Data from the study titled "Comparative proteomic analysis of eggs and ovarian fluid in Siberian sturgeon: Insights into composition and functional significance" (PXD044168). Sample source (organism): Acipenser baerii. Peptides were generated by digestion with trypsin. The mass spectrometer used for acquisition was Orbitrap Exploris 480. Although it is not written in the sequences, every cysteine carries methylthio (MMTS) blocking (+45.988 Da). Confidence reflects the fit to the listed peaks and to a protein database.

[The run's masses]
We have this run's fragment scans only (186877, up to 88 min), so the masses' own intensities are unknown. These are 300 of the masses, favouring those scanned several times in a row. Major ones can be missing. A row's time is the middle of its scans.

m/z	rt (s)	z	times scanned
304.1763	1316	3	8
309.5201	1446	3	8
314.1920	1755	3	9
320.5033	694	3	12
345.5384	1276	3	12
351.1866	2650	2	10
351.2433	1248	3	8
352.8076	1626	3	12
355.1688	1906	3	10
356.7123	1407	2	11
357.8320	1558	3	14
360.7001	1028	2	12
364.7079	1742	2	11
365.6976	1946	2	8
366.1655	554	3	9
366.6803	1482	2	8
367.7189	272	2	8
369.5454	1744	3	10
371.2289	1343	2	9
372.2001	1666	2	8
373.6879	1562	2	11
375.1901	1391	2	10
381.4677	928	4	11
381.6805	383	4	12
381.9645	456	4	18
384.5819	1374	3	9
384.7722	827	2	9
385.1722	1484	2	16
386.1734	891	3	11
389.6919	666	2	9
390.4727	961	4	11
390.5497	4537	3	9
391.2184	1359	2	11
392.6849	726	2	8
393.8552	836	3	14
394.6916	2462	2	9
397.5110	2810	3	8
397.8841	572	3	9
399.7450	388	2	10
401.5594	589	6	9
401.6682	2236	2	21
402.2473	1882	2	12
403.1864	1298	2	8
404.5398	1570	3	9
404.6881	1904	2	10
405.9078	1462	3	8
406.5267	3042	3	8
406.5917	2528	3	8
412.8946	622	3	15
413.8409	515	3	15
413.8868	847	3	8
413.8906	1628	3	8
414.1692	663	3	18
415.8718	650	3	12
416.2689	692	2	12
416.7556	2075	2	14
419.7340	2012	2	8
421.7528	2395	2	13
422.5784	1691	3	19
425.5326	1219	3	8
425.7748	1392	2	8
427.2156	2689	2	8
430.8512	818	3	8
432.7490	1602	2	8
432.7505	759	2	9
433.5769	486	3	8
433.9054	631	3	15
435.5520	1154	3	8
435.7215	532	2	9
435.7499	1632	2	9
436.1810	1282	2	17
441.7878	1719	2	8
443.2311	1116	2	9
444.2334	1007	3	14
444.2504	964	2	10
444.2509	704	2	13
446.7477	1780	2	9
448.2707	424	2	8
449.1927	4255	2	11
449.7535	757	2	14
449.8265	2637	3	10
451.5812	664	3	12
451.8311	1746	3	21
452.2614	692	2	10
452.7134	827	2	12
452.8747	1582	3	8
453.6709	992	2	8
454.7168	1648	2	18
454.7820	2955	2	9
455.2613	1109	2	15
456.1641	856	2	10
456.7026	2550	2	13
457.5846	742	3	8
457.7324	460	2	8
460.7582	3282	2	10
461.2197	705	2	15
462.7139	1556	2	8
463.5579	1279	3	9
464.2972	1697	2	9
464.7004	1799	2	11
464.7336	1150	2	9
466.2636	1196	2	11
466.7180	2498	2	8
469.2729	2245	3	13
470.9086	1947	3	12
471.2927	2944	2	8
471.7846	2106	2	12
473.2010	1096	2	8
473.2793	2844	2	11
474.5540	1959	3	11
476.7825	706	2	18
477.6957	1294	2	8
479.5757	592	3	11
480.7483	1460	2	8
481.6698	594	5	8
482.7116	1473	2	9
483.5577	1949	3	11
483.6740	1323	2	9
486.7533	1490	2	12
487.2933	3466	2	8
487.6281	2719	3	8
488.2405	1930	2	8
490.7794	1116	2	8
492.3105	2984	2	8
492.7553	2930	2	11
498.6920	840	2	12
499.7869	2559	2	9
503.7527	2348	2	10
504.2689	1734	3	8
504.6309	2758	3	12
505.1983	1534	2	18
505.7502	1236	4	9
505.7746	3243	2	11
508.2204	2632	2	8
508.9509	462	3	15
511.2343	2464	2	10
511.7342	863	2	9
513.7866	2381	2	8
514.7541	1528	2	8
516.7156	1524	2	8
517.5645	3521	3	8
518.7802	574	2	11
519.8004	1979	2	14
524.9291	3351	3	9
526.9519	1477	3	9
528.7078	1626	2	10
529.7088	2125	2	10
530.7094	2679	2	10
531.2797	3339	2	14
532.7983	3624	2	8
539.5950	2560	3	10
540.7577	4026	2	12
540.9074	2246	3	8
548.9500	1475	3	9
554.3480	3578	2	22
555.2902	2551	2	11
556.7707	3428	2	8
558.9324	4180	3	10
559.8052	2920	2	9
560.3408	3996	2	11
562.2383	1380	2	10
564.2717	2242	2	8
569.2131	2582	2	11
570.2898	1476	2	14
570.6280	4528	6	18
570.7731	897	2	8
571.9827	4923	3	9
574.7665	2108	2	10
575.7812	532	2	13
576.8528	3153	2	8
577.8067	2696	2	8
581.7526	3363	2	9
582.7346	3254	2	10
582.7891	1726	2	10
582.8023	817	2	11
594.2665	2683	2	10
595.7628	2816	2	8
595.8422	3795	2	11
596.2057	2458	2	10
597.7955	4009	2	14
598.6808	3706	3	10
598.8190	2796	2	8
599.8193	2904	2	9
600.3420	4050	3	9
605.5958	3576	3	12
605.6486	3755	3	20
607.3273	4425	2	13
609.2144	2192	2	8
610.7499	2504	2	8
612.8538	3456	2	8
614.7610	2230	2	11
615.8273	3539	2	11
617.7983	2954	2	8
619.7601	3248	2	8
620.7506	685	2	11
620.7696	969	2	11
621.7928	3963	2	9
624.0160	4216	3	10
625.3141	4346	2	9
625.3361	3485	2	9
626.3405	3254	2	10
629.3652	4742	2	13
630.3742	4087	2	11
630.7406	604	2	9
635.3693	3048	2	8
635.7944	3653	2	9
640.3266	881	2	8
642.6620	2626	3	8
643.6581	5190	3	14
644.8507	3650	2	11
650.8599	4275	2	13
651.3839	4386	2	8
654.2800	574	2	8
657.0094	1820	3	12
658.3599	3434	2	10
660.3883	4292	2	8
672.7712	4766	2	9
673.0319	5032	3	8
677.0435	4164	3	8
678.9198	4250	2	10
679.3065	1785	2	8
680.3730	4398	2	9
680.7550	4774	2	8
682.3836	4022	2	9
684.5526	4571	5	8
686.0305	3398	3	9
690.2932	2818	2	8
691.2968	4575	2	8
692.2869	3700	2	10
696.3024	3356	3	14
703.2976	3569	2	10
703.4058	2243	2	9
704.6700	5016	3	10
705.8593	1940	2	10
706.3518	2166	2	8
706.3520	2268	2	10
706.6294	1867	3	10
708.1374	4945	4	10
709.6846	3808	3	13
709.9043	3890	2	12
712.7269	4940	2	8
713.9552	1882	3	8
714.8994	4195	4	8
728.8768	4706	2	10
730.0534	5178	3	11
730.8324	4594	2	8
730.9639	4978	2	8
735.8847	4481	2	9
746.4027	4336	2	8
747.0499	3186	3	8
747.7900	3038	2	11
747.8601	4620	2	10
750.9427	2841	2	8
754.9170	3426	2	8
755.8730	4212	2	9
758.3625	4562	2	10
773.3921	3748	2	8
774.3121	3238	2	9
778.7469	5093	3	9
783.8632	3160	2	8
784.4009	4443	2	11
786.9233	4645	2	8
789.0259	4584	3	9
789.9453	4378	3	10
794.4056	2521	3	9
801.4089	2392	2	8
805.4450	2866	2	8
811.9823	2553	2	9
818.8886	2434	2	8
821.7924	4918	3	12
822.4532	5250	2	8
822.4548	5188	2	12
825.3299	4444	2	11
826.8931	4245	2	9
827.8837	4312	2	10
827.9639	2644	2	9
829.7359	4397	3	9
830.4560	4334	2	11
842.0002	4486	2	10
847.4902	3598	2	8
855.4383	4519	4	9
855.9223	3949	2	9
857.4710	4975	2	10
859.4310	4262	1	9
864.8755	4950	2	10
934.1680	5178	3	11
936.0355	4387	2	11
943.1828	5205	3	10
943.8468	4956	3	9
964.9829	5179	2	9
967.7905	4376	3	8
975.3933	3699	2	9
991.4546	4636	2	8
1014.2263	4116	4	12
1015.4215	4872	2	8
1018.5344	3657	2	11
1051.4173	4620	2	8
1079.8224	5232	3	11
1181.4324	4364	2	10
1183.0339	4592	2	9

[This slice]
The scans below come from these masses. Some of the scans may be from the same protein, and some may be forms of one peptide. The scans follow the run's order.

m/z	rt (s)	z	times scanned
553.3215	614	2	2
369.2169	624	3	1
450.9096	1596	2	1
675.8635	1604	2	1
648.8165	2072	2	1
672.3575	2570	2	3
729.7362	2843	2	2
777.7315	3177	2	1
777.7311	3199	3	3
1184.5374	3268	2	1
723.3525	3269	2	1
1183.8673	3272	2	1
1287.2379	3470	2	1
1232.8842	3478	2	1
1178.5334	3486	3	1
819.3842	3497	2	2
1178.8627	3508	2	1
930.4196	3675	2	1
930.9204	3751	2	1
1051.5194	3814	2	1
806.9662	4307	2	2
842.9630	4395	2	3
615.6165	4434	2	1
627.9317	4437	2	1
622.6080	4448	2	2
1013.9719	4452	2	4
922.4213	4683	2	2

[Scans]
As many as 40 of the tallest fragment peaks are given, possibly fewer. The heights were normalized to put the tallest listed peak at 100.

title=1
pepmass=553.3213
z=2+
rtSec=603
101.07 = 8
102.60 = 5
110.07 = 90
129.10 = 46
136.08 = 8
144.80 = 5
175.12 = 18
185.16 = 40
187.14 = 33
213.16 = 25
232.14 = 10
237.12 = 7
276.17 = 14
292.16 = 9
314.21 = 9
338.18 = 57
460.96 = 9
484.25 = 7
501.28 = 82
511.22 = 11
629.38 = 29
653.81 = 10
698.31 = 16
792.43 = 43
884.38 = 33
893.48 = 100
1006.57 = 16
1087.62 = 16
Peak annotations:
* 175.12 = y1
* 501.28 = y4
* 629.38 = y5
* 792.43 = y6
* 893.48 = y7
* 1006.57 = y8
* 213.16 = b2
* 314.21 = b3
* 484.25 = y4-NH3
* 185.16 = a2
* 292.16 = internal YK
* 101.07 = immonium Q
* 136.08 = immonium Y
Suggested sequence: VLTYKPTQR (prob. 99%)
From: Zona pellucida sperm-binding protein 3-like (ZP3, A0AAD8CXQ4, Acipenser oxyrinchus)

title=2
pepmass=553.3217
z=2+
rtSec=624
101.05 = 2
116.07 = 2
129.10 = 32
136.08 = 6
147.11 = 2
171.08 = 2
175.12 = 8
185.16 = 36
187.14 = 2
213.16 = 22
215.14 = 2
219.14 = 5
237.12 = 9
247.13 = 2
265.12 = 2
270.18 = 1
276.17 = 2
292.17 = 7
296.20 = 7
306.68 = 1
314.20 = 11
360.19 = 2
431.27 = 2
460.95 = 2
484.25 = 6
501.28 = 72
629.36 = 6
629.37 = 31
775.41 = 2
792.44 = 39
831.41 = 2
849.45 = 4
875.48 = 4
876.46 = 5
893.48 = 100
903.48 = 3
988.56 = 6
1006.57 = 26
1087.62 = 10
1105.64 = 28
Same precursor as scan 1 and at about the same time. Recurring here: that scan's b2, b3, y1, y4, y5, y6, y7 and y8.
Peak annotations:
* 175.12 = y1
* 501.28 = y4
* 629.37 = y5
* 792.44 = y6
* 893.48 = y7
* 1006.57 = y8
* 213.16 = b2
* 314.20 = b3
* 484.25 = y4-NH3
* 306.68 = y5-NH3 2+
* 775.41 = y6-NH3
* 875.48 = y7-H2O
* 876.46 = y7-NH3
* 988.56 = y8-H2O
* 296.20 = b3-H2O
* 185.16 = a2
* 215.14 = internal LT
* 237.12 = internal TY-CO
* 265.12 = internal TY
* 292.17 = internal YK
* 136.08 = immonium Y
Suggested sequence: VLTYKPTQR (prob. 99%)
From: Zona pellucida sperm-binding protein 3-like (ZP3, A0AAD8CXQ4, Acipenser oxyrinchus)

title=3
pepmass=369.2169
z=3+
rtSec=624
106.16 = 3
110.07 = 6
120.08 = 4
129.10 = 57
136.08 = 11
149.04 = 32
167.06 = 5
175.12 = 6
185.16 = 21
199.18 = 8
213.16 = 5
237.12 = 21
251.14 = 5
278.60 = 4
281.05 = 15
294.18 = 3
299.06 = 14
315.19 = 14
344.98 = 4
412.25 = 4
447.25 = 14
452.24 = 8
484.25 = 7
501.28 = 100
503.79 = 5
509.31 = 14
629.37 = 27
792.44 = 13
The same neutral mass as scan 2, in a different charge state and at about the same time. The peaks in common include scan 2's b2, y1, y4, y5 and y6.
Peak annotations:
* 175.12 = y1
* 501.28 = y4
* 251.14 = y4 2+
* 629.37 = y5
* 315.19 = y5 2+
* 792.44 = y6
* 447.25 = y7 2+
* 503.79 = y8 2+
* 213.16 = b2
* 484.25 = y4-NH3
* 294.18 = b5-H2O 2+
* 185.16 = a2
* 136.08 = immonium Y
Suggested sequence: VLTYKPTQR (prob. 99%)
From: Zona pellucida sperm-binding protein 3-like (ZP3, A0AAD8CXQ4, Acipenser oxyrinchus)

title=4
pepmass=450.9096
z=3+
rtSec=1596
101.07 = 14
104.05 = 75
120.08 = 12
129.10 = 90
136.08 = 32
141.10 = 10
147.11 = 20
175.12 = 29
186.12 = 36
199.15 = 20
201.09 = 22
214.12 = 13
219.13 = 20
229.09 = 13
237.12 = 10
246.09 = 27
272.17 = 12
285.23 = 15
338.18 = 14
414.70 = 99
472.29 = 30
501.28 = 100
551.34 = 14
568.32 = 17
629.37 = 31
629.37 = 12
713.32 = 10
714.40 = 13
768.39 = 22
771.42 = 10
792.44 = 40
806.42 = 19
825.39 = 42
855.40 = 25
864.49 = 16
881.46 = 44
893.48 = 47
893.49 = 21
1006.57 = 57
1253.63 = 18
Against scan 3, the neutral mass is about 245.08 Da heavier. Shared peaks include that scan's y1, y4, y5 and y6.
Peak annotations:
* 175.12 = y1
* 501.28 = y4
* 629.37 = y5
* 792.44 = y6
* 893.49 = y7
* 1006.57 = y8
* 246.09 = b2
* 101.07 = immonium Q
* 104.05 = immonium M
* 136.08 = immonium Y
Suggested sequence: MNVLTYKPTQR (prob. 99%)
From: Zona pellucida sperm-binding protein 3-like (ZP3, A0AAD8CXQ4, Acipenser oxyrinchus)

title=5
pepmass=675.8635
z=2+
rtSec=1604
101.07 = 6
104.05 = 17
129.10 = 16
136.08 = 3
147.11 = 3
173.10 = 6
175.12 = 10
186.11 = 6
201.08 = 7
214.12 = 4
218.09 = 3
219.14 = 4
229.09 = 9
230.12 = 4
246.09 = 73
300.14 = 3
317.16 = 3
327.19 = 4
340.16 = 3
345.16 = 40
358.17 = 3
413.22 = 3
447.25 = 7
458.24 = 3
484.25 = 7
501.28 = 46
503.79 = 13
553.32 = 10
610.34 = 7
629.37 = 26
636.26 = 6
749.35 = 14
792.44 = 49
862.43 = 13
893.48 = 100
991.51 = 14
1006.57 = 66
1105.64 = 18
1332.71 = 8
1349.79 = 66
The same neutral mass as scan 4, in a different charge state and at about the same time. Shared peaks include scan 4's b2, y1, y4, y5, y6, y7 and y8.
Peak annotations:
* 175.12 = y1
* 501.28 = y4
* 629.37 = y5
* 792.44 = y6
* 893.48 = y7
* 447.25 = y7 2+
* 1006.57 = y8
* 503.79 = y8 2+
* 1105.64 = y9
* 553.32 = y9 2+
* 610.34 = y10 2+
* 246.09 = b2
* 345.16 = b3
* 458.24 = b4
* 484.25 = y4-NH3
* 218.09 = a2
* 317.16 = a3
* 214.12 = internal NV
* 101.07 = immonium Q
* 104.05 = immonium M
* 136.08 = immonium Y
Suggested sequence: MNVLTYKPTQR (prob. 99%)
From: Zona pellucida sperm-binding protein 3-like (ZP3, A0AAD8CXQ4, Acipenser oxyrinchus)

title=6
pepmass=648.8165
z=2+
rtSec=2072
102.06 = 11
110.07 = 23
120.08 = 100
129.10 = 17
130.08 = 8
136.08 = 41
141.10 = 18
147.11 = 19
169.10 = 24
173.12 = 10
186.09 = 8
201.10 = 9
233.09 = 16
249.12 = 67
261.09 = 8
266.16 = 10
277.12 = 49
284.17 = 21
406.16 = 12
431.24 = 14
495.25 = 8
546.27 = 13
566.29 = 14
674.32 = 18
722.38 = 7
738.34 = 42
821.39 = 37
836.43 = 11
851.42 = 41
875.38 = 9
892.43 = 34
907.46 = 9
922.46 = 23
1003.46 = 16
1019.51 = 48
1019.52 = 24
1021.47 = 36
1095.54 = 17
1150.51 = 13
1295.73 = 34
Peak annotations:
* 495.25 = y5
* 566.29 = y6
* 738.34 = y8
* 851.42 = y9
* 922.46 = y10
* 1019.52 = y11
* 1150.51 = b12
* 129.10 = y1-H2O
* 261.09 = b2-NH3
* 120.08 = immonium F
* 136.08 = immonium Y
Suggested sequence: YNPALGDASGFGK (prob. 99%)
From: Zona pellucida sperm-binding protein 3-like (ZP3, A0AAD8CXQ4, Acipenser oxyrinchus)

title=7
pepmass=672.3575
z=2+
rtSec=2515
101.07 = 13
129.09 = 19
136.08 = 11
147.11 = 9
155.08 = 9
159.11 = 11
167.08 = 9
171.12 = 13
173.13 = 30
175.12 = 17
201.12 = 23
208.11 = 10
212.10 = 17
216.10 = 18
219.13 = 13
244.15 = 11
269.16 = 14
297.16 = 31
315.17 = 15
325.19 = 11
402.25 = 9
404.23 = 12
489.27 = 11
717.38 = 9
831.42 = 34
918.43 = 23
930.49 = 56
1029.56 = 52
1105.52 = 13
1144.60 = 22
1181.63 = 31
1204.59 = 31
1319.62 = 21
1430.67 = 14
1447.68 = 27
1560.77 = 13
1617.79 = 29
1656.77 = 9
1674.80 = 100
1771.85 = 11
Peak annotations:
* 147.11 = y1
* 489.27 = y5
* 717.38 = y7
* 831.42 = y8
* 930.49 = y9
* 1029.56 = y10
* 216.10 = b3
* 315.17 = b4
* 101.07 = a2
Suggested sequence: GASVVVNDLGGDIK (prob. 90%)
From: Peroxisomal multifunctional enzyme type 2 (HSD17B4, A0AAD8GI49, Acipenser oxyrinchus)

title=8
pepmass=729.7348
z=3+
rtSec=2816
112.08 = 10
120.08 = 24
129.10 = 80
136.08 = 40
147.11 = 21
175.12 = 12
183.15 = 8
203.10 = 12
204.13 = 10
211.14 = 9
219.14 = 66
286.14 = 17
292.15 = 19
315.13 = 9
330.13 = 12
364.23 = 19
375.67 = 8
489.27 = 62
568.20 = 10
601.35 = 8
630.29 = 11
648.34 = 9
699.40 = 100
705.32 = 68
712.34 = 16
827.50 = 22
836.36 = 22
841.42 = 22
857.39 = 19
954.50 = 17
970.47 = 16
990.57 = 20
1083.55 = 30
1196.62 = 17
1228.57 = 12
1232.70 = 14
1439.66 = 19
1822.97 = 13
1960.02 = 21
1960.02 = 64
Peak annotations:
* 147.11 = y1
* 204.13 = y2
* 489.27 = y5
* 699.40 = y7
* 827.50 = y8
* 990.57 = y9
* 1232.70 = y11
* 1822.97 = y16
* 1960.02 = y17
* 364.23 = b3
* 841.42 = b7
* 954.50 = b8
* 1083.55 = b9
* 1196.62 = b10
* 129.10 = y1-H2O
* 183.15 = internal PL-CO
* 211.14 = internal PL
* 286.14 = internal PTS
* 315.13 = internal GEQ
* 136.08 = immonium Y
Suggested sequence: LLHGEQYLELYKPLPTSGK at M+1 (prob. 99%)
From: Peroxisomal multifunctional enzyme type 2 (HSD17B4, A0AAD8GI49, Acipenser oxyrinchus)

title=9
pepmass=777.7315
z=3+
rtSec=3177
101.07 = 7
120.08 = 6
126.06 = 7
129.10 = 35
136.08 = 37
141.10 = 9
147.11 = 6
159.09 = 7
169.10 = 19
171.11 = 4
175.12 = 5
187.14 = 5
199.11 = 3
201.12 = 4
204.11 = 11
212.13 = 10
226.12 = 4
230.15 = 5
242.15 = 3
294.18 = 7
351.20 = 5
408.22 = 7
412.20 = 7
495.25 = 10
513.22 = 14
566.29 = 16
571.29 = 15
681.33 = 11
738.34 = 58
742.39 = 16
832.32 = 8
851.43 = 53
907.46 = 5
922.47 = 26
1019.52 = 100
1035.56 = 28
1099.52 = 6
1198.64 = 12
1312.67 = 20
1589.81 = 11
Relative to scan 6, the neutral mass is about 1034.55 Da heavier. Shared peaks include scan 6's y6, y8, y9, y10 and y11.
Peak annotations:
* 147.11 = y1
* 351.20 = y3
* 408.22 = y4
* 566.29 = y6
* 681.33 = y7
* 738.34 = y8
* 851.43 = y9
* 922.47 = y10
* 1019.52 = y11
* 1589.81 = y16
* 230.15 = b2
* 742.39 = b7
* 1035.56 = b10
* 1198.64 = b11
* 1312.67 = b12
* 129.10 = y1-H2O
* 141.10 = internal PA-CO
* 169.10 = internal PA
* 171.11 = internal LG
* 199.11 = internal TP
* 226.12 = internal PAG
* 242.15 = internal ALG
* 294.18 = internal PPV
* 412.20 = internal PAGW
* 571.29 = internal PPVYN
* 120.08 = immonium F
* 136.08 = immonium Y
* 159.09 = immonium W
Suggested sequence: TKPAGWTPPVYNPALGDASGFGK (prob. 99%)
From: Zona pellucida sperm-binding protein 3-like (ZP3, A0AAD8CXQ4, Acipenser oxyrinchus)

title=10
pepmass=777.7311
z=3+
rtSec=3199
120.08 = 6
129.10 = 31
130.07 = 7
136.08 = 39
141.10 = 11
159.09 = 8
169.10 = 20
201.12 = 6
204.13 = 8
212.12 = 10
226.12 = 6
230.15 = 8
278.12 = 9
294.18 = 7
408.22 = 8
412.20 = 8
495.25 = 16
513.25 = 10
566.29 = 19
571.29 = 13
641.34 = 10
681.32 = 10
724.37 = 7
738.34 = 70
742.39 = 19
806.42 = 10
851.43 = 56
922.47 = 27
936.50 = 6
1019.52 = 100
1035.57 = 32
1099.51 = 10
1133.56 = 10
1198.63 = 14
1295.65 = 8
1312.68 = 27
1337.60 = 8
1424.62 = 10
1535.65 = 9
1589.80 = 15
Same precursor as scan 9 and at about the same time. Recurring here: that scan's y4, y6, y7, y8, y9, y10, y11 and y16.
Peak annotations:
* 204.13 = y2
* 408.22 = y4
* 566.29 = y6
* 681.32 = y7
* 738.34 = y8
* 851.43 = y9
* 922.47 = y10
* 1019.52 = y11
* 1133.56 = y12
* 1589.80 = y16
* 230.15 = b2
* 641.34 = b6
* 742.39 = b7
* 936.50 = b9
* 1035.57 = b10
* 1198.63 = b11
* 1312.68 = b12
* 129.10 = y1-H2O
* 1295.65 = b12-NH3
* 226.12 = internal PAG
* 294.18 = internal PPV
* 571.29 = internal PPVYN
* 120.08 = immonium F
* 136.08 = immonium Y
* 159.09 = immonium W
Suggested sequence: TKPAGWTPPVYNPALGDASGFGK (prob. 99%)
From: Zona pellucida sperm-binding protein 3-like (ZP3, A0AAD8CXQ4, Acipenser oxyrinchus)

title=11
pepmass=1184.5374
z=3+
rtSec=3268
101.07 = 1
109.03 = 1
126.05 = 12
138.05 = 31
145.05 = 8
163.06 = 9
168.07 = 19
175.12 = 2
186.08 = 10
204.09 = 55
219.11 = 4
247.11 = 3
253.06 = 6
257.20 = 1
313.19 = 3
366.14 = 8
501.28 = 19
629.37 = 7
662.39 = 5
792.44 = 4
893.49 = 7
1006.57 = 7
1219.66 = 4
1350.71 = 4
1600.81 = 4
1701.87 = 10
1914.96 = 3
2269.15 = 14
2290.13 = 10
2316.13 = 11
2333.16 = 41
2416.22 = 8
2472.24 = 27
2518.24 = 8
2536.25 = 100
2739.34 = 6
Peak annotations:
* 175.12 = y1
* 501.28 = y4
* 629.37 = y5
* 792.44 = y6
* 893.49 = y7
* 1006.57 = y8
* 1219.66 = y10
* 1350.71 = y11
* 1600.81 = y13
* 1701.87 = y14
* 1914.96 = y16
* 247.11 = b2
* 219.11 = a2
* 138.05 = oxonium HexNAc fragment
* 168.07 = oxonium HexNAc-2H2O
* 186.08 = oxonium HexNAc-H2O
* 204.09 = oxonium HexNAc
* 366.14 = oxonium HexHexNAc
* 2333.16 = Y0
* 2536.25 = Y1
* 2739.34 = Y2
* 101.07 = immonium Q
Suggested sequence: M(+15.99)VTAN(+1216.42)VTSYMNVLTYKPTQR at M+2 (prob. 90%)
From: Zona pellucida sperm-binding protein 3-like (ZP3, A0AAD8CXQ4, Acipenser oxyrinchus)

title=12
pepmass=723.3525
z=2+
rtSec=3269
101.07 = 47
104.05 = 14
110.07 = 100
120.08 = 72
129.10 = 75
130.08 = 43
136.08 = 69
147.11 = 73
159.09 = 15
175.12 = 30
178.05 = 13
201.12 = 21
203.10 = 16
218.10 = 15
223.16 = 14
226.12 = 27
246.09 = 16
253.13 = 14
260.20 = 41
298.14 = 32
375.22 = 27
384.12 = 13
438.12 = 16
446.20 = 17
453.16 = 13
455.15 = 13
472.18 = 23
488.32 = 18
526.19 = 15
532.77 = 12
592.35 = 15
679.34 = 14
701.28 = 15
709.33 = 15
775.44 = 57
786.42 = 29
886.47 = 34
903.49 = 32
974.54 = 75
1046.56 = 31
Peak annotations:
* 147.11 = y1
* 260.20 = y2
* 375.22 = y3
* 775.44 = y6
* 903.49 = y7
* 974.54 = y8
* 472.18 = b5
* 129.10 = y1-H2O
* 886.47 = y7-NH3
* 384.12 = b4-NH3
* 455.15 = b5-NH3
* 526.19 = b6-NH3
* 101.07 = immonium Q
* 159.09 = immonium W
Suggested sequence: DGNNAAQWTIDLK (prob. 99%)
From: Peroxisomal multifunctional enzyme type 2 (HSD17B4, A0AAD8GI49, Acipenser oxyrinchus)

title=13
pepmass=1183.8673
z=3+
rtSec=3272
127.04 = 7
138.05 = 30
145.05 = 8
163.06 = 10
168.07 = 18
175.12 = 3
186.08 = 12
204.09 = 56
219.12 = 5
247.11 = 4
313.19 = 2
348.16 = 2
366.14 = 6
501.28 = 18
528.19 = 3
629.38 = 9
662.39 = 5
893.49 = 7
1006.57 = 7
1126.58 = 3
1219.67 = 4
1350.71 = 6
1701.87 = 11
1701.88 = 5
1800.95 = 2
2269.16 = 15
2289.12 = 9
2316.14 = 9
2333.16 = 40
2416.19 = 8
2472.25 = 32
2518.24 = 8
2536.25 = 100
Peak annotations:
* 175.12 = y1
* 501.28 = y4
* 629.38 = y5
* 893.49 = y7
* 1006.57 = y8
* 1219.67 = y10
* 1350.71 = y11
* 1701.87 = y14
* 1800.95 = y15
* 247.11 = b2
* 348.16 = b3
* 219.12 = a2
* 138.05 = oxonium HexNAc fragment
* 168.07 = oxonium HexNAc-2H2O
* 186.08 = oxonium HexNAc-H2O
* 204.09 = oxonium HexNAc
* 366.14 = oxonium HexHexNAc
* 528.19 = oxonium Hex2HexNAc
* 2333.16 = Y0
* 2536.25 = Y1
Suggested sequence: M(+15.99)VTAN(+1216.42)VTSYMNVLTYKPTQR (prob. 90%)
From: Zona pellucida sperm-binding protein 3-like (ZP3, A0AAD8CXQ4, Acipenser oxyrinchus)

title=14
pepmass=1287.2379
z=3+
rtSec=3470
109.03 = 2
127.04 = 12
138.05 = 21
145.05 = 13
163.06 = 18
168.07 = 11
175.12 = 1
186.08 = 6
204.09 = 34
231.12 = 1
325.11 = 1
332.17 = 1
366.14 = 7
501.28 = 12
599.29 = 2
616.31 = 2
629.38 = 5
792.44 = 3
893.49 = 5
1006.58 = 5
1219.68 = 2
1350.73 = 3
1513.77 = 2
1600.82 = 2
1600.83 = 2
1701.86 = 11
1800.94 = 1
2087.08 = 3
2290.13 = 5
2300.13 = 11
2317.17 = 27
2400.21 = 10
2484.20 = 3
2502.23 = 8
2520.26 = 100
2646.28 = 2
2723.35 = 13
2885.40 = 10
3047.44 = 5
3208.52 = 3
Peak annotations:
* 175.12 = y1
* 501.28 = y4
* 629.38 = y5
* 792.44 = y6
* 893.49 = y7
* 1006.58 = y8
* 1219.68 = y10
* 1350.73 = y11
* 1513.77 = y12
* 1600.82 = y13
* 1701.86 = y14
* 1800.94 = y15
* 2087.08 = y18
* 231.12 = b2
* 332.17 = b3
* 616.31 = b6
* 599.29 = b6-NH3
* 138.05 = oxonium HexNAc fragment
* 168.07 = oxonium HexNAc-2H2O
* 186.08 = oxonium HexNAc-H2O
* 204.09 = oxonium HexNAc
* 366.14 = oxonium HexHexNAc
* 2317.17 = Y0
* 2520.26 = Y1
* 2723.35 = Y2
* 2885.40 = Y3
* 3047.44 = Y4
Suggested sequence: MVTAN(+1540.53)VTSYMNVLTYKPTQR at M+2 (prob. 90%)
From: Zona pellucida sperm-binding protein 3-like (ZP3, A0AAD8CXQ4, Acipenser oxyrinchus)

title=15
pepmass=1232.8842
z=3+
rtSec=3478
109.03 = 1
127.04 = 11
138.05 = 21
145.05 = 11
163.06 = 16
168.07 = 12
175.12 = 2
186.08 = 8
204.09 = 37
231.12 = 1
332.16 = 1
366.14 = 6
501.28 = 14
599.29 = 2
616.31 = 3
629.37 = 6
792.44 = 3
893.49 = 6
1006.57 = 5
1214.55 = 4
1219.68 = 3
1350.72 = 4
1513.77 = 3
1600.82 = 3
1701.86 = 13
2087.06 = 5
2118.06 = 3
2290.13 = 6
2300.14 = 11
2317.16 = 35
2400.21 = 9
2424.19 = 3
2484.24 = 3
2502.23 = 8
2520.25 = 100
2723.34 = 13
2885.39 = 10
Peak annotations:
* 175.12 = y1
* 501.28 = y4
* 629.37 = y5
* 792.44 = y6
* 893.49 = y7
* 1006.57 = y8
* 1219.68 = y10
* 1350.72 = y11
* 1600.82 = y13
* 1701.86 = y14
* 2087.06 = y18
* 231.12 = b2
* 332.16 = b3
* 616.31 = b6
* 599.29 = b6-NH3
* 138.05 = oxonium HexNAc fragment
* 168.07 = oxonium HexNAc-2H2O
* 186.08 = oxonium HexNAc-H2O
* 204.09 = oxonium HexNAc
* 366.14 = oxonium HexHexNAc
* 2317.16 = Y0
* 2520.25 = Y1
* 2723.34 = Y2
* 2885.39 = Y3
Suggested sequence: MVTAN(+1378.48)VTSYMNVLTYKPTQR at M+1 (prob. 90%)
From: Zona pellucida sperm-binding protein 3-like (ZP3, A0AAD8CXQ4, Acipenser oxyrinchus)

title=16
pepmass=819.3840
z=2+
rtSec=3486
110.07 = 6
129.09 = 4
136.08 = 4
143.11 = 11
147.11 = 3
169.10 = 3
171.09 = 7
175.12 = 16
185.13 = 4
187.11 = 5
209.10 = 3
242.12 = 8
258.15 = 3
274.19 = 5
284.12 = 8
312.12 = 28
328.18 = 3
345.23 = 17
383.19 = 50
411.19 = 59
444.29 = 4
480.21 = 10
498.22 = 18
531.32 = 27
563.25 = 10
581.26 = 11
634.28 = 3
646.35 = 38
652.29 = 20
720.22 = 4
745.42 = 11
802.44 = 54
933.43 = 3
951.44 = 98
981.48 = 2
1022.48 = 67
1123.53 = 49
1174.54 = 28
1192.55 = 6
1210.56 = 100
Peak annotations:
* 175.12 = y1
* 274.19 = y2
* 345.23 = y3
* 444.29 = y4
* 531.32 = y5
* 646.35 = y6
* 745.42 = y7
* 802.44 = y8
* 951.44 = y9
* 1022.48 = y10
* 1123.53 = y11
* 1210.56 = y12
* 933.43 = y9-H2O
* 1192.55 = y12-H2O
* 312.12 = b3-NH3
* 411.19 = b4-NH3
* 498.22 = b5-NH3
* 169.10 = internal VS-H2O
* 187.11 = internal VS
* 258.15 = internal AVS
Suggested sequence: QEAVSTACGVDSVAVR (prob. 99%)
From: Zona pellucida sperm-binding protein 3-like (ZP3, A0AAD8CXQ4, Acipenser oxyrinchus)

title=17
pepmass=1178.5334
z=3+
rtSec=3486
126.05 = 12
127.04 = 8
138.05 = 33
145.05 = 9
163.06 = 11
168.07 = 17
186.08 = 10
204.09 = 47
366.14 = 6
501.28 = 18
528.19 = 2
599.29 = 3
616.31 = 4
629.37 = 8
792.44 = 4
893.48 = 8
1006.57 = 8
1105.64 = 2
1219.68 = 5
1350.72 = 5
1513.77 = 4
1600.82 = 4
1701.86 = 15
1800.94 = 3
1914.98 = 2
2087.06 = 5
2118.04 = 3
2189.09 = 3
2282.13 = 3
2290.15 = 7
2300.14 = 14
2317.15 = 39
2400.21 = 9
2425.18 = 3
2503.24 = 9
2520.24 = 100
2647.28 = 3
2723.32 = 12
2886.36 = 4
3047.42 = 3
Peak annotations:
* 501.28 = y4
* 629.37 = y5
* 792.44 = y6
* 893.48 = y7
* 1006.57 = y8
* 1105.64 = y9
* 1219.68 = y10
* 1350.72 = y11
* 1513.77 = y12
* 1600.82 = y13
* 1701.86 = y14
* 1800.94 = y15
* 1914.98 = y16
* 2087.06 = y18
* 616.31 = b6
* 599.29 = b6-NH3
* 138.05 = oxonium HexNAc fragment
* 168.07 = oxonium HexNAc-2H2O
* 186.08 = oxonium HexNAc-H2O
* 204.09 = oxonium HexNAc
* 366.14 = oxonium HexHexNAc
* 528.19 = oxonium Hex2HexNAc
* 2317.15 = Y0
* 2520.24 = Y1
* 2723.32 = Y2
* 3047.42 = Y4
Suggested sequence: MVTAN(+1216.42)VTSYMNVLTYKPTQR (prob. 90%)
From: Zona pellucida sperm-binding protein 3-like (ZP3, A0AAD8CXQ4, Acipenser oxyrinchus)

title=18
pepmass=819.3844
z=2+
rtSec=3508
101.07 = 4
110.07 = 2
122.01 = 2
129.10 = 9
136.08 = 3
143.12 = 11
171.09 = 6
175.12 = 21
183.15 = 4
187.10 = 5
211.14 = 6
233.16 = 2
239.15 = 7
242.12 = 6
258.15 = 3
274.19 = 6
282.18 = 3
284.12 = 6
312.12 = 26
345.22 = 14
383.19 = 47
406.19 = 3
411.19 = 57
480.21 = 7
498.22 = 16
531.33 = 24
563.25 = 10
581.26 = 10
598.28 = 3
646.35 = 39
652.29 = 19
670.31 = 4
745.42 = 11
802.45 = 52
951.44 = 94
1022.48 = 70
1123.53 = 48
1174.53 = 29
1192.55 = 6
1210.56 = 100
Same precursor as scan 16 and at about the same time. The peaks in common include scan 16's y5, y6, y7, y8, y9, y10, y11 and y12.
Peak annotations:
* 175.12 = y1
* 274.19 = y2
* 345.22 = y3
* 531.33 = y5
* 646.35 = y6
* 745.42 = y7
* 802.45 = y8
* 951.44 = y9
* 1022.48 = y10
* 1123.53 = y11
* 1210.56 = y12
* 1192.55 = y12-H2O
* 312.12 = b3-NH3
* 411.19 = b4-NH3
* 498.22 = b5-NH3
* 598.28 = b6-H2O
* 670.31 = b7-NH3
* 101.07 = a1
* 258.15 = internal AVS
Suggested sequence: QEAVSTACGVDSVAVR (prob. 99%)
From: Zona pellucida sperm-binding protein 3-like (ZP3, A0AAD8CXQ4, Acipenser oxyrinchus)

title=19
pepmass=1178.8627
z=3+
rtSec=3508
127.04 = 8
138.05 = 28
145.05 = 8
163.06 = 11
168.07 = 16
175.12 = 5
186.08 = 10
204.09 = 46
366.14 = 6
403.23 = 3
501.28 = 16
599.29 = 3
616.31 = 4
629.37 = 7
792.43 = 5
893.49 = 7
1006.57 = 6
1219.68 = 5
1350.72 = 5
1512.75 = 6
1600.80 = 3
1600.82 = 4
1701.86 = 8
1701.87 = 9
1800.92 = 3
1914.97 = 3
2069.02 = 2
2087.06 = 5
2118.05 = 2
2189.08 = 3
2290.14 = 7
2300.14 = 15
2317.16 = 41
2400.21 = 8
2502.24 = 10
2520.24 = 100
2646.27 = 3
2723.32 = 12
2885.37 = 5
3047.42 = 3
Peak annotations:
* 175.12 = y1
* 501.28 = y4
* 629.37 = y5
* 792.43 = y6
* 893.49 = y7
* 1006.57 = y8
* 1219.68 = y10
* 1350.72 = y11
* 1600.82 = y13
* 1701.86 = y14
* 1800.92 = y15
* 1914.97 = y16
* 2087.06 = y18
* 616.31 = b6
* 599.29 = b6-NH3
* 138.05 = oxonium HexNAc fragment
* 168.07 = oxonium HexNAc-2H2O
* 186.08 = oxonium HexNAc-H2O
* 204.09 = oxonium HexNAc
* 366.14 = oxonium HexHexNAc
* 2317.16 = Y0
* 2520.24 = Y1
* 2723.32 = Y2
* 2885.37 = Y3
* 3047.42 = Y4
Suggested sequence: MVTAN(+1216.42)VTSYMNVLTYKPTQR at M+1 (prob. 90%)
From: Zona pellucida sperm-binding protein 3-like (ZP3, A0AAD8CXQ4, Acipenser oxyrinchus)

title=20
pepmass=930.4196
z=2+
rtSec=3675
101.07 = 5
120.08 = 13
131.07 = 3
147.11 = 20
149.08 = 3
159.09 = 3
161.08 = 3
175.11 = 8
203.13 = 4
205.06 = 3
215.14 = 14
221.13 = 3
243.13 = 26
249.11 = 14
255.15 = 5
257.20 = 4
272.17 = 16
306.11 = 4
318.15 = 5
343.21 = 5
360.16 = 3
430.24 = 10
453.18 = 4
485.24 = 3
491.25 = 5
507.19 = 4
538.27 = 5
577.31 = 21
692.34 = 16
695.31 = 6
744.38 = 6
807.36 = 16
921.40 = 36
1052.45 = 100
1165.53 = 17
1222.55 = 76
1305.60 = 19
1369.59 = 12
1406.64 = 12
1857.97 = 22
Peak annotations:
* 272.17 = y2
* 343.21 = y3
* 430.24 = y4
* 577.31 = y5
* 692.34 = y6
* 807.36 = y7
* 921.40 = y8
* 1052.45 = y9
* 1165.53 = y10
* 1222.55 = y11
* 1369.59 = y12
* 243.13 = b2
* 491.25 = b4
* 695.31 = b6
* 255.15 = y2-NH3
* 1305.60 = y12-CH4SO
* 1406.64 = y13-CH4SO
* 215.14 = a2
* 205.06 = internal M(+15.99)G
* 306.11 = internal TM(+15.99)G
* 318.15 = internal M(+15.99)GI
* 453.18 = internal FTM(+15.99)G
* 120.08 = immonium F
Suggested sequence: LEFTM(+15.99)GIMNDDFSAPR (prob. 99%)
From: Zona pellucida sperm-binding protein 3-like (ZP3, A0AAD8CXQ4, Acipenser oxyrinchus)

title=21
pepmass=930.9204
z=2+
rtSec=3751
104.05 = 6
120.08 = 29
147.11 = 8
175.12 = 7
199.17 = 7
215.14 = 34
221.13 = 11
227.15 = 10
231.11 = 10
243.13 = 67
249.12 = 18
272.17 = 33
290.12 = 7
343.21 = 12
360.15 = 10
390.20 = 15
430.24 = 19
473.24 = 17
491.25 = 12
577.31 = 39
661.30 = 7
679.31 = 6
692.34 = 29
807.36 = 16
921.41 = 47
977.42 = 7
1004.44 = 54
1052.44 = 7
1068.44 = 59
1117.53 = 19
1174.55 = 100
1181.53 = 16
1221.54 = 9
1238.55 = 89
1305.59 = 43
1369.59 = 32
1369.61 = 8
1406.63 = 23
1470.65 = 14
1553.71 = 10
Peak annotations:
* 175.12 = y1
* 272.17 = y2
* 343.21 = y3
* 430.24 = y4
* 577.31 = y5
* 692.34 = y6
* 807.36 = y7
* 921.41 = y8
* 1068.44 = y9
* 1181.53 = y10
* 1238.55 = y11
* 1369.59 = y12
* 1470.65 = y13
* 243.13 = b2
* 390.20 = b3
* 491.25 = b4
* 679.31 = b6
* 1004.44 = y9-CH4SO
* 1117.53 = y10-CH4SO
* 1174.55 = y11-CH4SO
* 1305.59 = y12-CH4SO
* 1406.63 = y13-CH4SO
* 1553.71 = y14-CH4SO
* 473.24 = b4-H2O
* 661.30 = b6-H2O
* 215.14 = a2
* 221.13 = internal FT-CO
* 231.11 = internal FT-H2O
* 249.12 = internal FT
* 290.12 = internal TMG
* 104.05 = immonium M
* 120.08 = immonium F
Suggested sequence: LEFTMGIM(+15.99)NDDFSAPR at M+1 (prob. 99%)
From: Zona pellucida sperm-binding protein 3-like (ZP3, A0AAD8CXQ4, Acipenser oxyrinchus)

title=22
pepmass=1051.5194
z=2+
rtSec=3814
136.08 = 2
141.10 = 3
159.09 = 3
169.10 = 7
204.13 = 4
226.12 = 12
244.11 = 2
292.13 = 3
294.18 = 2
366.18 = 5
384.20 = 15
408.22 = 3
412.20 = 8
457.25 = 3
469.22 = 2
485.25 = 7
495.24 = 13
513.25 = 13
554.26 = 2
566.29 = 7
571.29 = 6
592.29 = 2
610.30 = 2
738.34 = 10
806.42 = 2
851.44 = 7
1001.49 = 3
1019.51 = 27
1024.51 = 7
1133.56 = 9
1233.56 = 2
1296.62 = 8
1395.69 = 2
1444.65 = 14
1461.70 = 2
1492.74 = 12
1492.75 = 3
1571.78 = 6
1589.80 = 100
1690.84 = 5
Compared with scan 10, this peptide measures about 229.15 Da lighter. Recurring here: that scan's y2, y6, y8, y11, y12 and y16. Shifted by that mass: that scan's b6 to 412.20 (b4 here), b7 to 513.25 (b5 here), b10 to 806.42 (b8 here).
Peak annotations:
* 204.13 = y2
* 566.29 = y6
* 738.34 = y8
* 1019.51 = y11
* 1133.56 = y12
* 1296.62 = y13
* 1395.69 = y14
* 1492.74 = y15
* 1589.80 = y16
* 1690.84 = y17
* 169.10 = b2
* 226.12 = b3
* 412.20 = b4
* 513.25 = b5
* 610.30 = b6
* 806.42 = b8
* 1001.49 = y11-H2O
* 1571.78 = y16-H2O
* 495.24 = b5-H2O
* 592.29 = b6-H2O
* 141.10 = a2
* 384.20 = a4
* 485.25 = a5
* 244.11 = internal GW
* 292.13 = internal SGF
* 294.18 = internal PPV
* 457.25 = internal PPVY
* 571.29 = internal PPVYN
* 136.08 = immonium Y
* 159.09 = immonium W
Suggested sequence: PAGWTPPVYNPALGDASGFGK (prob. 99%)
From: Zona pellucida sperm-binding protein 3-like (ZP3, A0AAD8CXQ4, Acipenser oxyrinchus)

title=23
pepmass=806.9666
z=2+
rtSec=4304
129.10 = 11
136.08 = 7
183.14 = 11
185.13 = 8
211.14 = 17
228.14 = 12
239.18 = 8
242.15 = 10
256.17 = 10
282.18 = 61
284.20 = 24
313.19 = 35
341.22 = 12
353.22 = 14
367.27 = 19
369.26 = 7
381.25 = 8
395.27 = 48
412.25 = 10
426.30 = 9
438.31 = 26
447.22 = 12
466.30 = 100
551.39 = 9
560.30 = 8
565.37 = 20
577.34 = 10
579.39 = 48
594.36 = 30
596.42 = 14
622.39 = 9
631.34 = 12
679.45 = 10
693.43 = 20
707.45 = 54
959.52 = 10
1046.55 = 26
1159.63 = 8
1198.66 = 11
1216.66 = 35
Peak annotations:
* 447.22 = y4
* 560.30 = y5
* 631.34 = y6
* 959.52 = y9
* 1046.55 = y10
* 1159.63 = y11
* 1216.66 = y12
* 284.20 = b3
Suggested sequence: LGLLGLSNTLAIEGNK (prob. 99%)
From: Peroxisomal multifunctional enzyme type 2 (HSD17B4, A0AAD8GI49, Acipenser oxyrinchus)

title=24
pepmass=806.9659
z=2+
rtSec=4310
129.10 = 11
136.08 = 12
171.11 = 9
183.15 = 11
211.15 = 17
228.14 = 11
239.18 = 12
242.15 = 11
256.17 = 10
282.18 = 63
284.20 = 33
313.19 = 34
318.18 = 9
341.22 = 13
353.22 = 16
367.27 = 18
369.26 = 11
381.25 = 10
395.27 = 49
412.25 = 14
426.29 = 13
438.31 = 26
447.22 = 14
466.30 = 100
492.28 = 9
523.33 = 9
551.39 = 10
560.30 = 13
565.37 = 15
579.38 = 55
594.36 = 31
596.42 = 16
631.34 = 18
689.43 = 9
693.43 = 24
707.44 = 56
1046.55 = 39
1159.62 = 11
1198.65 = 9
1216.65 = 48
Same precursor as scan 23 and at about the same time. The peaks in common include scan 23's b3, y4, y5, y6, y10, y11 and y12.
Peak annotations:
* 318.18 = y3
* 447.22 = y4
* 560.30 = y5
* 631.34 = y6
* 1046.55 = y10
* 1159.62 = y11
* 1216.65 = y12
* 171.11 = b2
* 284.20 = b3
* 129.10 = y1-H2O
* 1198.65 = y12-H2O
Suggested sequence: LGLLGLSNTLAIEGNK (prob. 99%)
From: Peroxisomal multifunctional enzyme type 2 (HSD17B4, A0AAD8GI49, Acipenser oxyrinchus)

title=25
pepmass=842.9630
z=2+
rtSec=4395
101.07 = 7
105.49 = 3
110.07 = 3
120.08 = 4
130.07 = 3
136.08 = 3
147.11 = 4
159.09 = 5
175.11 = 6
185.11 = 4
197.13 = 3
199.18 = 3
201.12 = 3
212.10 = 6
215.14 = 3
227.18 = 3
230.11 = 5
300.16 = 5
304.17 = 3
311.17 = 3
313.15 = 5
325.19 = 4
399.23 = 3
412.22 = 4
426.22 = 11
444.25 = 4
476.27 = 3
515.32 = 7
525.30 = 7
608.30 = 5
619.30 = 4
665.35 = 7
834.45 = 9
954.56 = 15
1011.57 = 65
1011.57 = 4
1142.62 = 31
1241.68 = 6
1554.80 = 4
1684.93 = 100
Peak annotations:
* 476.27 = y4
* 1011.57 = y9
* 1142.62 = y10
* 1241.68 = y11
* 215.14 = b2
* 444.25 = b4
* 1554.80 = y14-NH3
* 197.13 = b2-H2O
* 325.19 = b3-H2O
* 525.30 = b5-H2O
* 834.45 = precursor-NH3 2+
* 1684.93 = precursor
* 665.35 = internal PPDLLE
* 101.07 = immonium Q
Suggested sequence: LTQTVMPPDLLESLK (prob. 90%)
From: Peroxisomal multifunctional enzyme type 2 (HSD17B4, A0AAD8GI49, Acipenser oxyrinchus)

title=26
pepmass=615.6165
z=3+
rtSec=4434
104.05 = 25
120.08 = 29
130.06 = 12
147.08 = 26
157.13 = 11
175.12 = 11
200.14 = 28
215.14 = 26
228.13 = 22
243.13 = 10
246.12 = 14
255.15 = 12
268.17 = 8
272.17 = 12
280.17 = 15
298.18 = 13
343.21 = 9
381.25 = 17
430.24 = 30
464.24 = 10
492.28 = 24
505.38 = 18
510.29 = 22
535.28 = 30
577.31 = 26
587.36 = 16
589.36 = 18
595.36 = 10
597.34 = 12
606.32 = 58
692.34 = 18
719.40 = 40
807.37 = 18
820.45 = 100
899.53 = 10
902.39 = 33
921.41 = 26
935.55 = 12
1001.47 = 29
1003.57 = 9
Peak annotations:
* 175.12 = y1
* 272.17 = y2
* 343.21 = y3
* 430.24 = y4
* 577.31 = y5
* 692.34 = y6
* 807.37 = y7
* 921.41 = y8
* 243.13 = b2
* 255.15 = y2-NH3
* 215.14 = a2
* 104.05 = immonium M
* 120.08 = immonium F
Suggested sequence: LEFTMGIMNDDFSAPR at M+1 (prob. 99%)
From: Zona pellucida sperm-binding protein 3-like (ZP3, A0AAD8CXQ4, Acipenser oxyrinchus)

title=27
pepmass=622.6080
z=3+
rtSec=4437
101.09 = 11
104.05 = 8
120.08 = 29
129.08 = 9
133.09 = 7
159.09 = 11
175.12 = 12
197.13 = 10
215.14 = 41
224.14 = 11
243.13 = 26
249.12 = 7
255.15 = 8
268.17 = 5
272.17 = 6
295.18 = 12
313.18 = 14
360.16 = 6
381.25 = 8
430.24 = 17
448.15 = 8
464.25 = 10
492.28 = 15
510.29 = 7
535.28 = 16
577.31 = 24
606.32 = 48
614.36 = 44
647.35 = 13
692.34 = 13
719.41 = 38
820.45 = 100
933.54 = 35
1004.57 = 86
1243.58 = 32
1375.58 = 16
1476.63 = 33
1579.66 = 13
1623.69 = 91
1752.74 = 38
Compared with scan 20, the neutral mass is about 5.98 Da heavier. Recurring here: that scan's b2, y2, y4, y5 and y6. Shifted by that mass: that scan's y12 to 1375.58.
Peak annotations:
* 175.12 = y1
* 272.17 = y2
* 430.24 = y4
* 577.31 = y5
* 692.34 = y6
* 1375.58 = y12
* 1476.63 = y13
* 1623.69 = y14
* 1752.74 = y15
* 243.13 = b2
* 255.15 = y2-NH3
* 215.14 = a2
* 104.05 = immonium M
* 120.08 = immonium F
Suggested sequence: LEFTMGIMNDDFSAPR with a sodium ion in place of a proton (+21.982 Da); the site is not settled (prob. 90%)
From: Zona pellucida sperm-binding protein 3-like (ZP3, A0AAD8CXQ4, Acipenser oxyrinchus)

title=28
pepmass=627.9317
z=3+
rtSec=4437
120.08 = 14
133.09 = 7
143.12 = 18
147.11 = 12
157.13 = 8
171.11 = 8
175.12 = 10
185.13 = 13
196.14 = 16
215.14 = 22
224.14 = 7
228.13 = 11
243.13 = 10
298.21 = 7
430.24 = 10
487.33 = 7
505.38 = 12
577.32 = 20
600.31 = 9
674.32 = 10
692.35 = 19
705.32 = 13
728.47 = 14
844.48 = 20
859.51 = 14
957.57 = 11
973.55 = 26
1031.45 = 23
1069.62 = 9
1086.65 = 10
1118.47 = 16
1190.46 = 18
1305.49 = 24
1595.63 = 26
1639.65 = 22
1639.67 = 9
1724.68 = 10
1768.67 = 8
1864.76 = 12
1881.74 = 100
Peak annotations:
* 175.12 = y1
* 430.24 = y4
* 577.32 = y5
* 1639.65 = y14
* 1768.67 = y15
* 243.13 = b2
* 1190.46 = b10
* 1305.49 = b11
* 674.32 = y6-H2O
* 215.14 = a2
* 120.08 = immonium F
Suggested sequence: LEFTMGIMNDDFSAPR with a calcium ion in place of two protons (+37.947 Da); the site is not settled (prob. 40%)
From: Zona pellucida sperm-binding protein 3-like (ZP3, A0AAD8CXQ4, Acipenser oxyrinchus), if the peptide is right

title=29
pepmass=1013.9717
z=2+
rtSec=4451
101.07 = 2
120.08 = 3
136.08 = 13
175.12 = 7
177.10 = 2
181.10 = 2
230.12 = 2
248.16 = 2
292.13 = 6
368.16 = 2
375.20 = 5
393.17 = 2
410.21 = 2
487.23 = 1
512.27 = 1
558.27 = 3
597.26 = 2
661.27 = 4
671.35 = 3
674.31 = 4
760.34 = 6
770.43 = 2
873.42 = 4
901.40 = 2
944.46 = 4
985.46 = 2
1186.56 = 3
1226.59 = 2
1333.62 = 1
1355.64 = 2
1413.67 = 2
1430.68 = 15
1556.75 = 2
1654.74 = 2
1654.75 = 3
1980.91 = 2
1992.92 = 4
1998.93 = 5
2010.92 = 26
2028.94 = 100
Peak annotations:
* 248.16 = y2
* 512.27 = y4
* 661.27 = y5
* 760.34 = y6
* 873.42 = y7
* 944.46 = y8
* 1186.56 = y10
* 1333.62 = y11
* 1430.68 = y12
* 985.46 = y16 2+
* 368.16 = b3
* 597.26 = b5
* 1413.67 = y12-NH3
* 177.10 = a2
* 393.17 = internal YQT
* 487.23 = internal PFNQ
* 558.27 = internal PFNQA
* 671.35 = internal PFNQAI
* 101.07 = immonium Q
* 120.08 = immonium F
* 136.08 = immonium Y
Suggested sequence: GFYQTPFNQAIVCTYTK (prob. 99%)
From: Zona pellucida sperm-binding protein 3-like (ZP3, A0AAD8CXQ4, Acipenser oxyrinchus)

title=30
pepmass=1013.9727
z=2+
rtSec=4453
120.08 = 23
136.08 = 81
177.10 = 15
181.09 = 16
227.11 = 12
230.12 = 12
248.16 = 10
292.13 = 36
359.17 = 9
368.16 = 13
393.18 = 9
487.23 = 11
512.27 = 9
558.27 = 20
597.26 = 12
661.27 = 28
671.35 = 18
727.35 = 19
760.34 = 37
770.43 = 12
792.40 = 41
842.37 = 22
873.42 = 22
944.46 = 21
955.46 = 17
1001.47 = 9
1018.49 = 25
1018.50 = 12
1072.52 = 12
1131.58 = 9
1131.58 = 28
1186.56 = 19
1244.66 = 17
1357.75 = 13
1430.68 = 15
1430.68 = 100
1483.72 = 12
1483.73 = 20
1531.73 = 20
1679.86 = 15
The same precursor as scan 29 and at about the same time. The peaks in common include scan 29's y2, y4, y5, y6, y7, y8, y10 and y12.
Peak annotations:
* 248.16 = y2
* 512.27 = y4
* 661.27 = y5
* 760.34 = y6
* 873.42 = y7
* 944.46 = y8
* 1072.52 = y9
* 1186.56 = y10
* 1430.68 = y12
* 1531.73 = y13
* 368.16 = b3
* 597.26 = b5
* 177.10 = a2
* 292.13 = internal YQ
* 359.17 = internal PFN
* 393.18 = internal YQT
* 487.23 = internal PFNQ
* 558.27 = internal PFNQA
* 671.35 = internal PFNQAI
* 120.08 = immonium F
* 136.08 = immonium Y
Suggested sequence: GFYQTPFNQAIVCTYTK (prob. 99%)
From: Zona pellucida sperm-binding protein 3-like (ZP3, A0AAD8CXQ4, Acipenser oxyrinchus)

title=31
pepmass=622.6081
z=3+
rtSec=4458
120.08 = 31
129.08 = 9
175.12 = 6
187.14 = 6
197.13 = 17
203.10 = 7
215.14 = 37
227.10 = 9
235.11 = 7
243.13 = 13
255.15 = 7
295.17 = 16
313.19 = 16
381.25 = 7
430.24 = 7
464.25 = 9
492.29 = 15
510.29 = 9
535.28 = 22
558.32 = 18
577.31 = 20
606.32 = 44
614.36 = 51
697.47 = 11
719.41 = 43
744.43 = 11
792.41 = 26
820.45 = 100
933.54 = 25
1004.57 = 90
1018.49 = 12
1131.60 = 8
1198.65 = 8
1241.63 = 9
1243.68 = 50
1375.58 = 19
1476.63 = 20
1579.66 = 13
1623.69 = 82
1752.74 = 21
Same precursor as scan 27 and at about the same time. Shared peaks include that scan's y1, y4, y5, y12, y13, y14 and y15.
Peak annotations:
* 175.12 = y1
* 430.24 = y4
* 577.31 = y5
* 1375.58 = y12
* 1476.63 = y13
* 1623.69 = y14
* 1752.74 = y15
* 792.41 = b7
* 255.15 = y2-NH3
* 215.14 = a2
* 120.08 = immonium F
Suggested sequence: LEFTMGIMNDDFSAPR plus a sodium ion in place of a proton (+21.982 Da), site not determined (prob. 90%)
From: Zona pellucida sperm-binding protein 3-like (ZP3, A0AAD8CXQ4, Acipenser oxyrinchus)

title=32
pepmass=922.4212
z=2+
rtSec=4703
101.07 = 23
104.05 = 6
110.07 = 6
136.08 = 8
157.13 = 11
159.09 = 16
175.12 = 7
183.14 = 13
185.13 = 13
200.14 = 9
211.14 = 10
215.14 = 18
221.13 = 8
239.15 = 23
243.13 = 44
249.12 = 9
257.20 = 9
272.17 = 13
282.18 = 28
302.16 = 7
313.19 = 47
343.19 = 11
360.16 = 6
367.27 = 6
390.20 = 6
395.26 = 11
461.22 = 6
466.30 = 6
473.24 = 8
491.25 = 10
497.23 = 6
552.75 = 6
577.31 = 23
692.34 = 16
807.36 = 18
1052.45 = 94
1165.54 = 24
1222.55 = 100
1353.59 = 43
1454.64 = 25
Compared with scan 20, the neutral mass is about 16.00 Da lighter. Shared peaks include scan 20's b4, y2, y5, y6, y7, y9, y10 and y11. Moved by the same mass: that scan's y12 to 1353.59.
Peak annotations:
* 175.12 = y1
* 272.17 = y2
* 577.31 = y5
* 692.34 = y6
* 807.36 = y7
* 1052.45 = y9
* 1165.54 = y10
* 1222.55 = y11
* 1353.59 = y12
* 1454.64 = y13
* 243.13 = b2
* 390.20 = b3
* 491.25 = b4
* 473.24 = b4-H2O
* 215.14 = a2
* 221.13 = internal FT-CO
* 249.12 = internal FT
* 302.16 = internal MGI
* 104.05 = immonium M
Suggested sequence: LEFTMGIMNDDFSAPR (prob. 99%)
From: Zona pellucida sperm-binding protein 3-like (ZP3, A0AAD8CXQ4, Acipenser oxyrinchus)

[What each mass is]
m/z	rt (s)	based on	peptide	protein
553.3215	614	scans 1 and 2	VLTYKPTQR	ZP3
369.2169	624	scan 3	VLTYKPTQR	ZP3
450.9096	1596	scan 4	MNVLTYKPTQR	ZP3
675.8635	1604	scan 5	MNVLTYKPTQR	ZP3
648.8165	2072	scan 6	YNPALGDASGFGK	ZP3
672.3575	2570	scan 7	GASVVVNDLGGDIK	HSD17B4
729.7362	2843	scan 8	LLHGEQYLELYKPLPTSGK at M+1	HSD17B4
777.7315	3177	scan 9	TKPAGWTPPVYNPALGDASGFGK	ZP3
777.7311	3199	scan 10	TKPAGWTPPVYNPALGDASGFGK	ZP3
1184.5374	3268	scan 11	M(+15.99)VTAN(+1216.42)VTSYMNVLTYKPTQR at M+2	ZP3
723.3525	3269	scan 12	DGNNAAQWTIDLK	HSD17B4
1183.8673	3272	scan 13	M(+15.99)VTAN(+1216.42)VTSYMNVLTYKPTQR	ZP3
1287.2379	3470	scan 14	MVTAN(+1540.53)VTSYMNVLTYKPTQR at M+2	ZP3
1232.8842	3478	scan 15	MVTAN(+1378.48)VTSYMNVLTYKPTQR at M+1	ZP3
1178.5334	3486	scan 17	MVTAN(+1216.42)VTSYMNVLTYKPTQR	ZP3
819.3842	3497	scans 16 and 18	QEAVSTACGVDSVAVR	ZP3
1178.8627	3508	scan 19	MVTAN(+1216.42)VTSYMNVLTYKPTQR at M+1	ZP3
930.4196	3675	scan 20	LEFTM(+15.99)GIMNDDFSAPR	ZP3
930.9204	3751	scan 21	LEFTMGIM(+15.99)NDDFSAPR at M+1	ZP3
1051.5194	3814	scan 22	PAGWTPPVYNPALGDASGFGK	ZP3
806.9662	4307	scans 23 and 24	LGLLGLSNTLAIEGNK	HSD17B4
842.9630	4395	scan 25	LTQTVMPPDLLESLK	HSD17B4
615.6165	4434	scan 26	LEFTMGIMNDDFSAPR at M+1	ZP3
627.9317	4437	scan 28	LEFTMGIMNDDFSAPR plus a calcium ion in place of two protons (+37.947 Da), site not determined (only a guess)	ZP3, if the peptide is right
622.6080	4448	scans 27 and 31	LEFTMGIMNDDFSAPR with a sodium ion in place of a proton (+21.982 Da) (unlocalised)	ZP3
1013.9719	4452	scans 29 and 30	GFYQTPFNQAIVCTYTK	ZP3
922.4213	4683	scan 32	LEFTMGIMNDDFSAPR	ZP3

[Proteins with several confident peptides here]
- Scans 1, 2, 3, 4, 5, 6, 9, 10, 11, 13, 14, 15, 16, 17, 18, 19, 20, 21, 22, 26, 27, 29, 30, 31 and 32: 9 peptides of Zona pellucida sperm-binding protein 3-like (ZP3, A0AAD8CXQ4, Acipenser oxyrinchus). These scans cover residues 21-36 and 84-157 of its 278 residues. Scan 28 may belong here too.
- Scans 7, 8, 12, 23, 24 and 25: 5 peptides of Peroxisomal multifunctional enzyme type 2 (HSD17B4, A0AAD8GI49, Acipenser oxyrinchus). These scans cover residues 33-46, 169-184, 200-214, 405-423 and 660-672 of its 739 residues.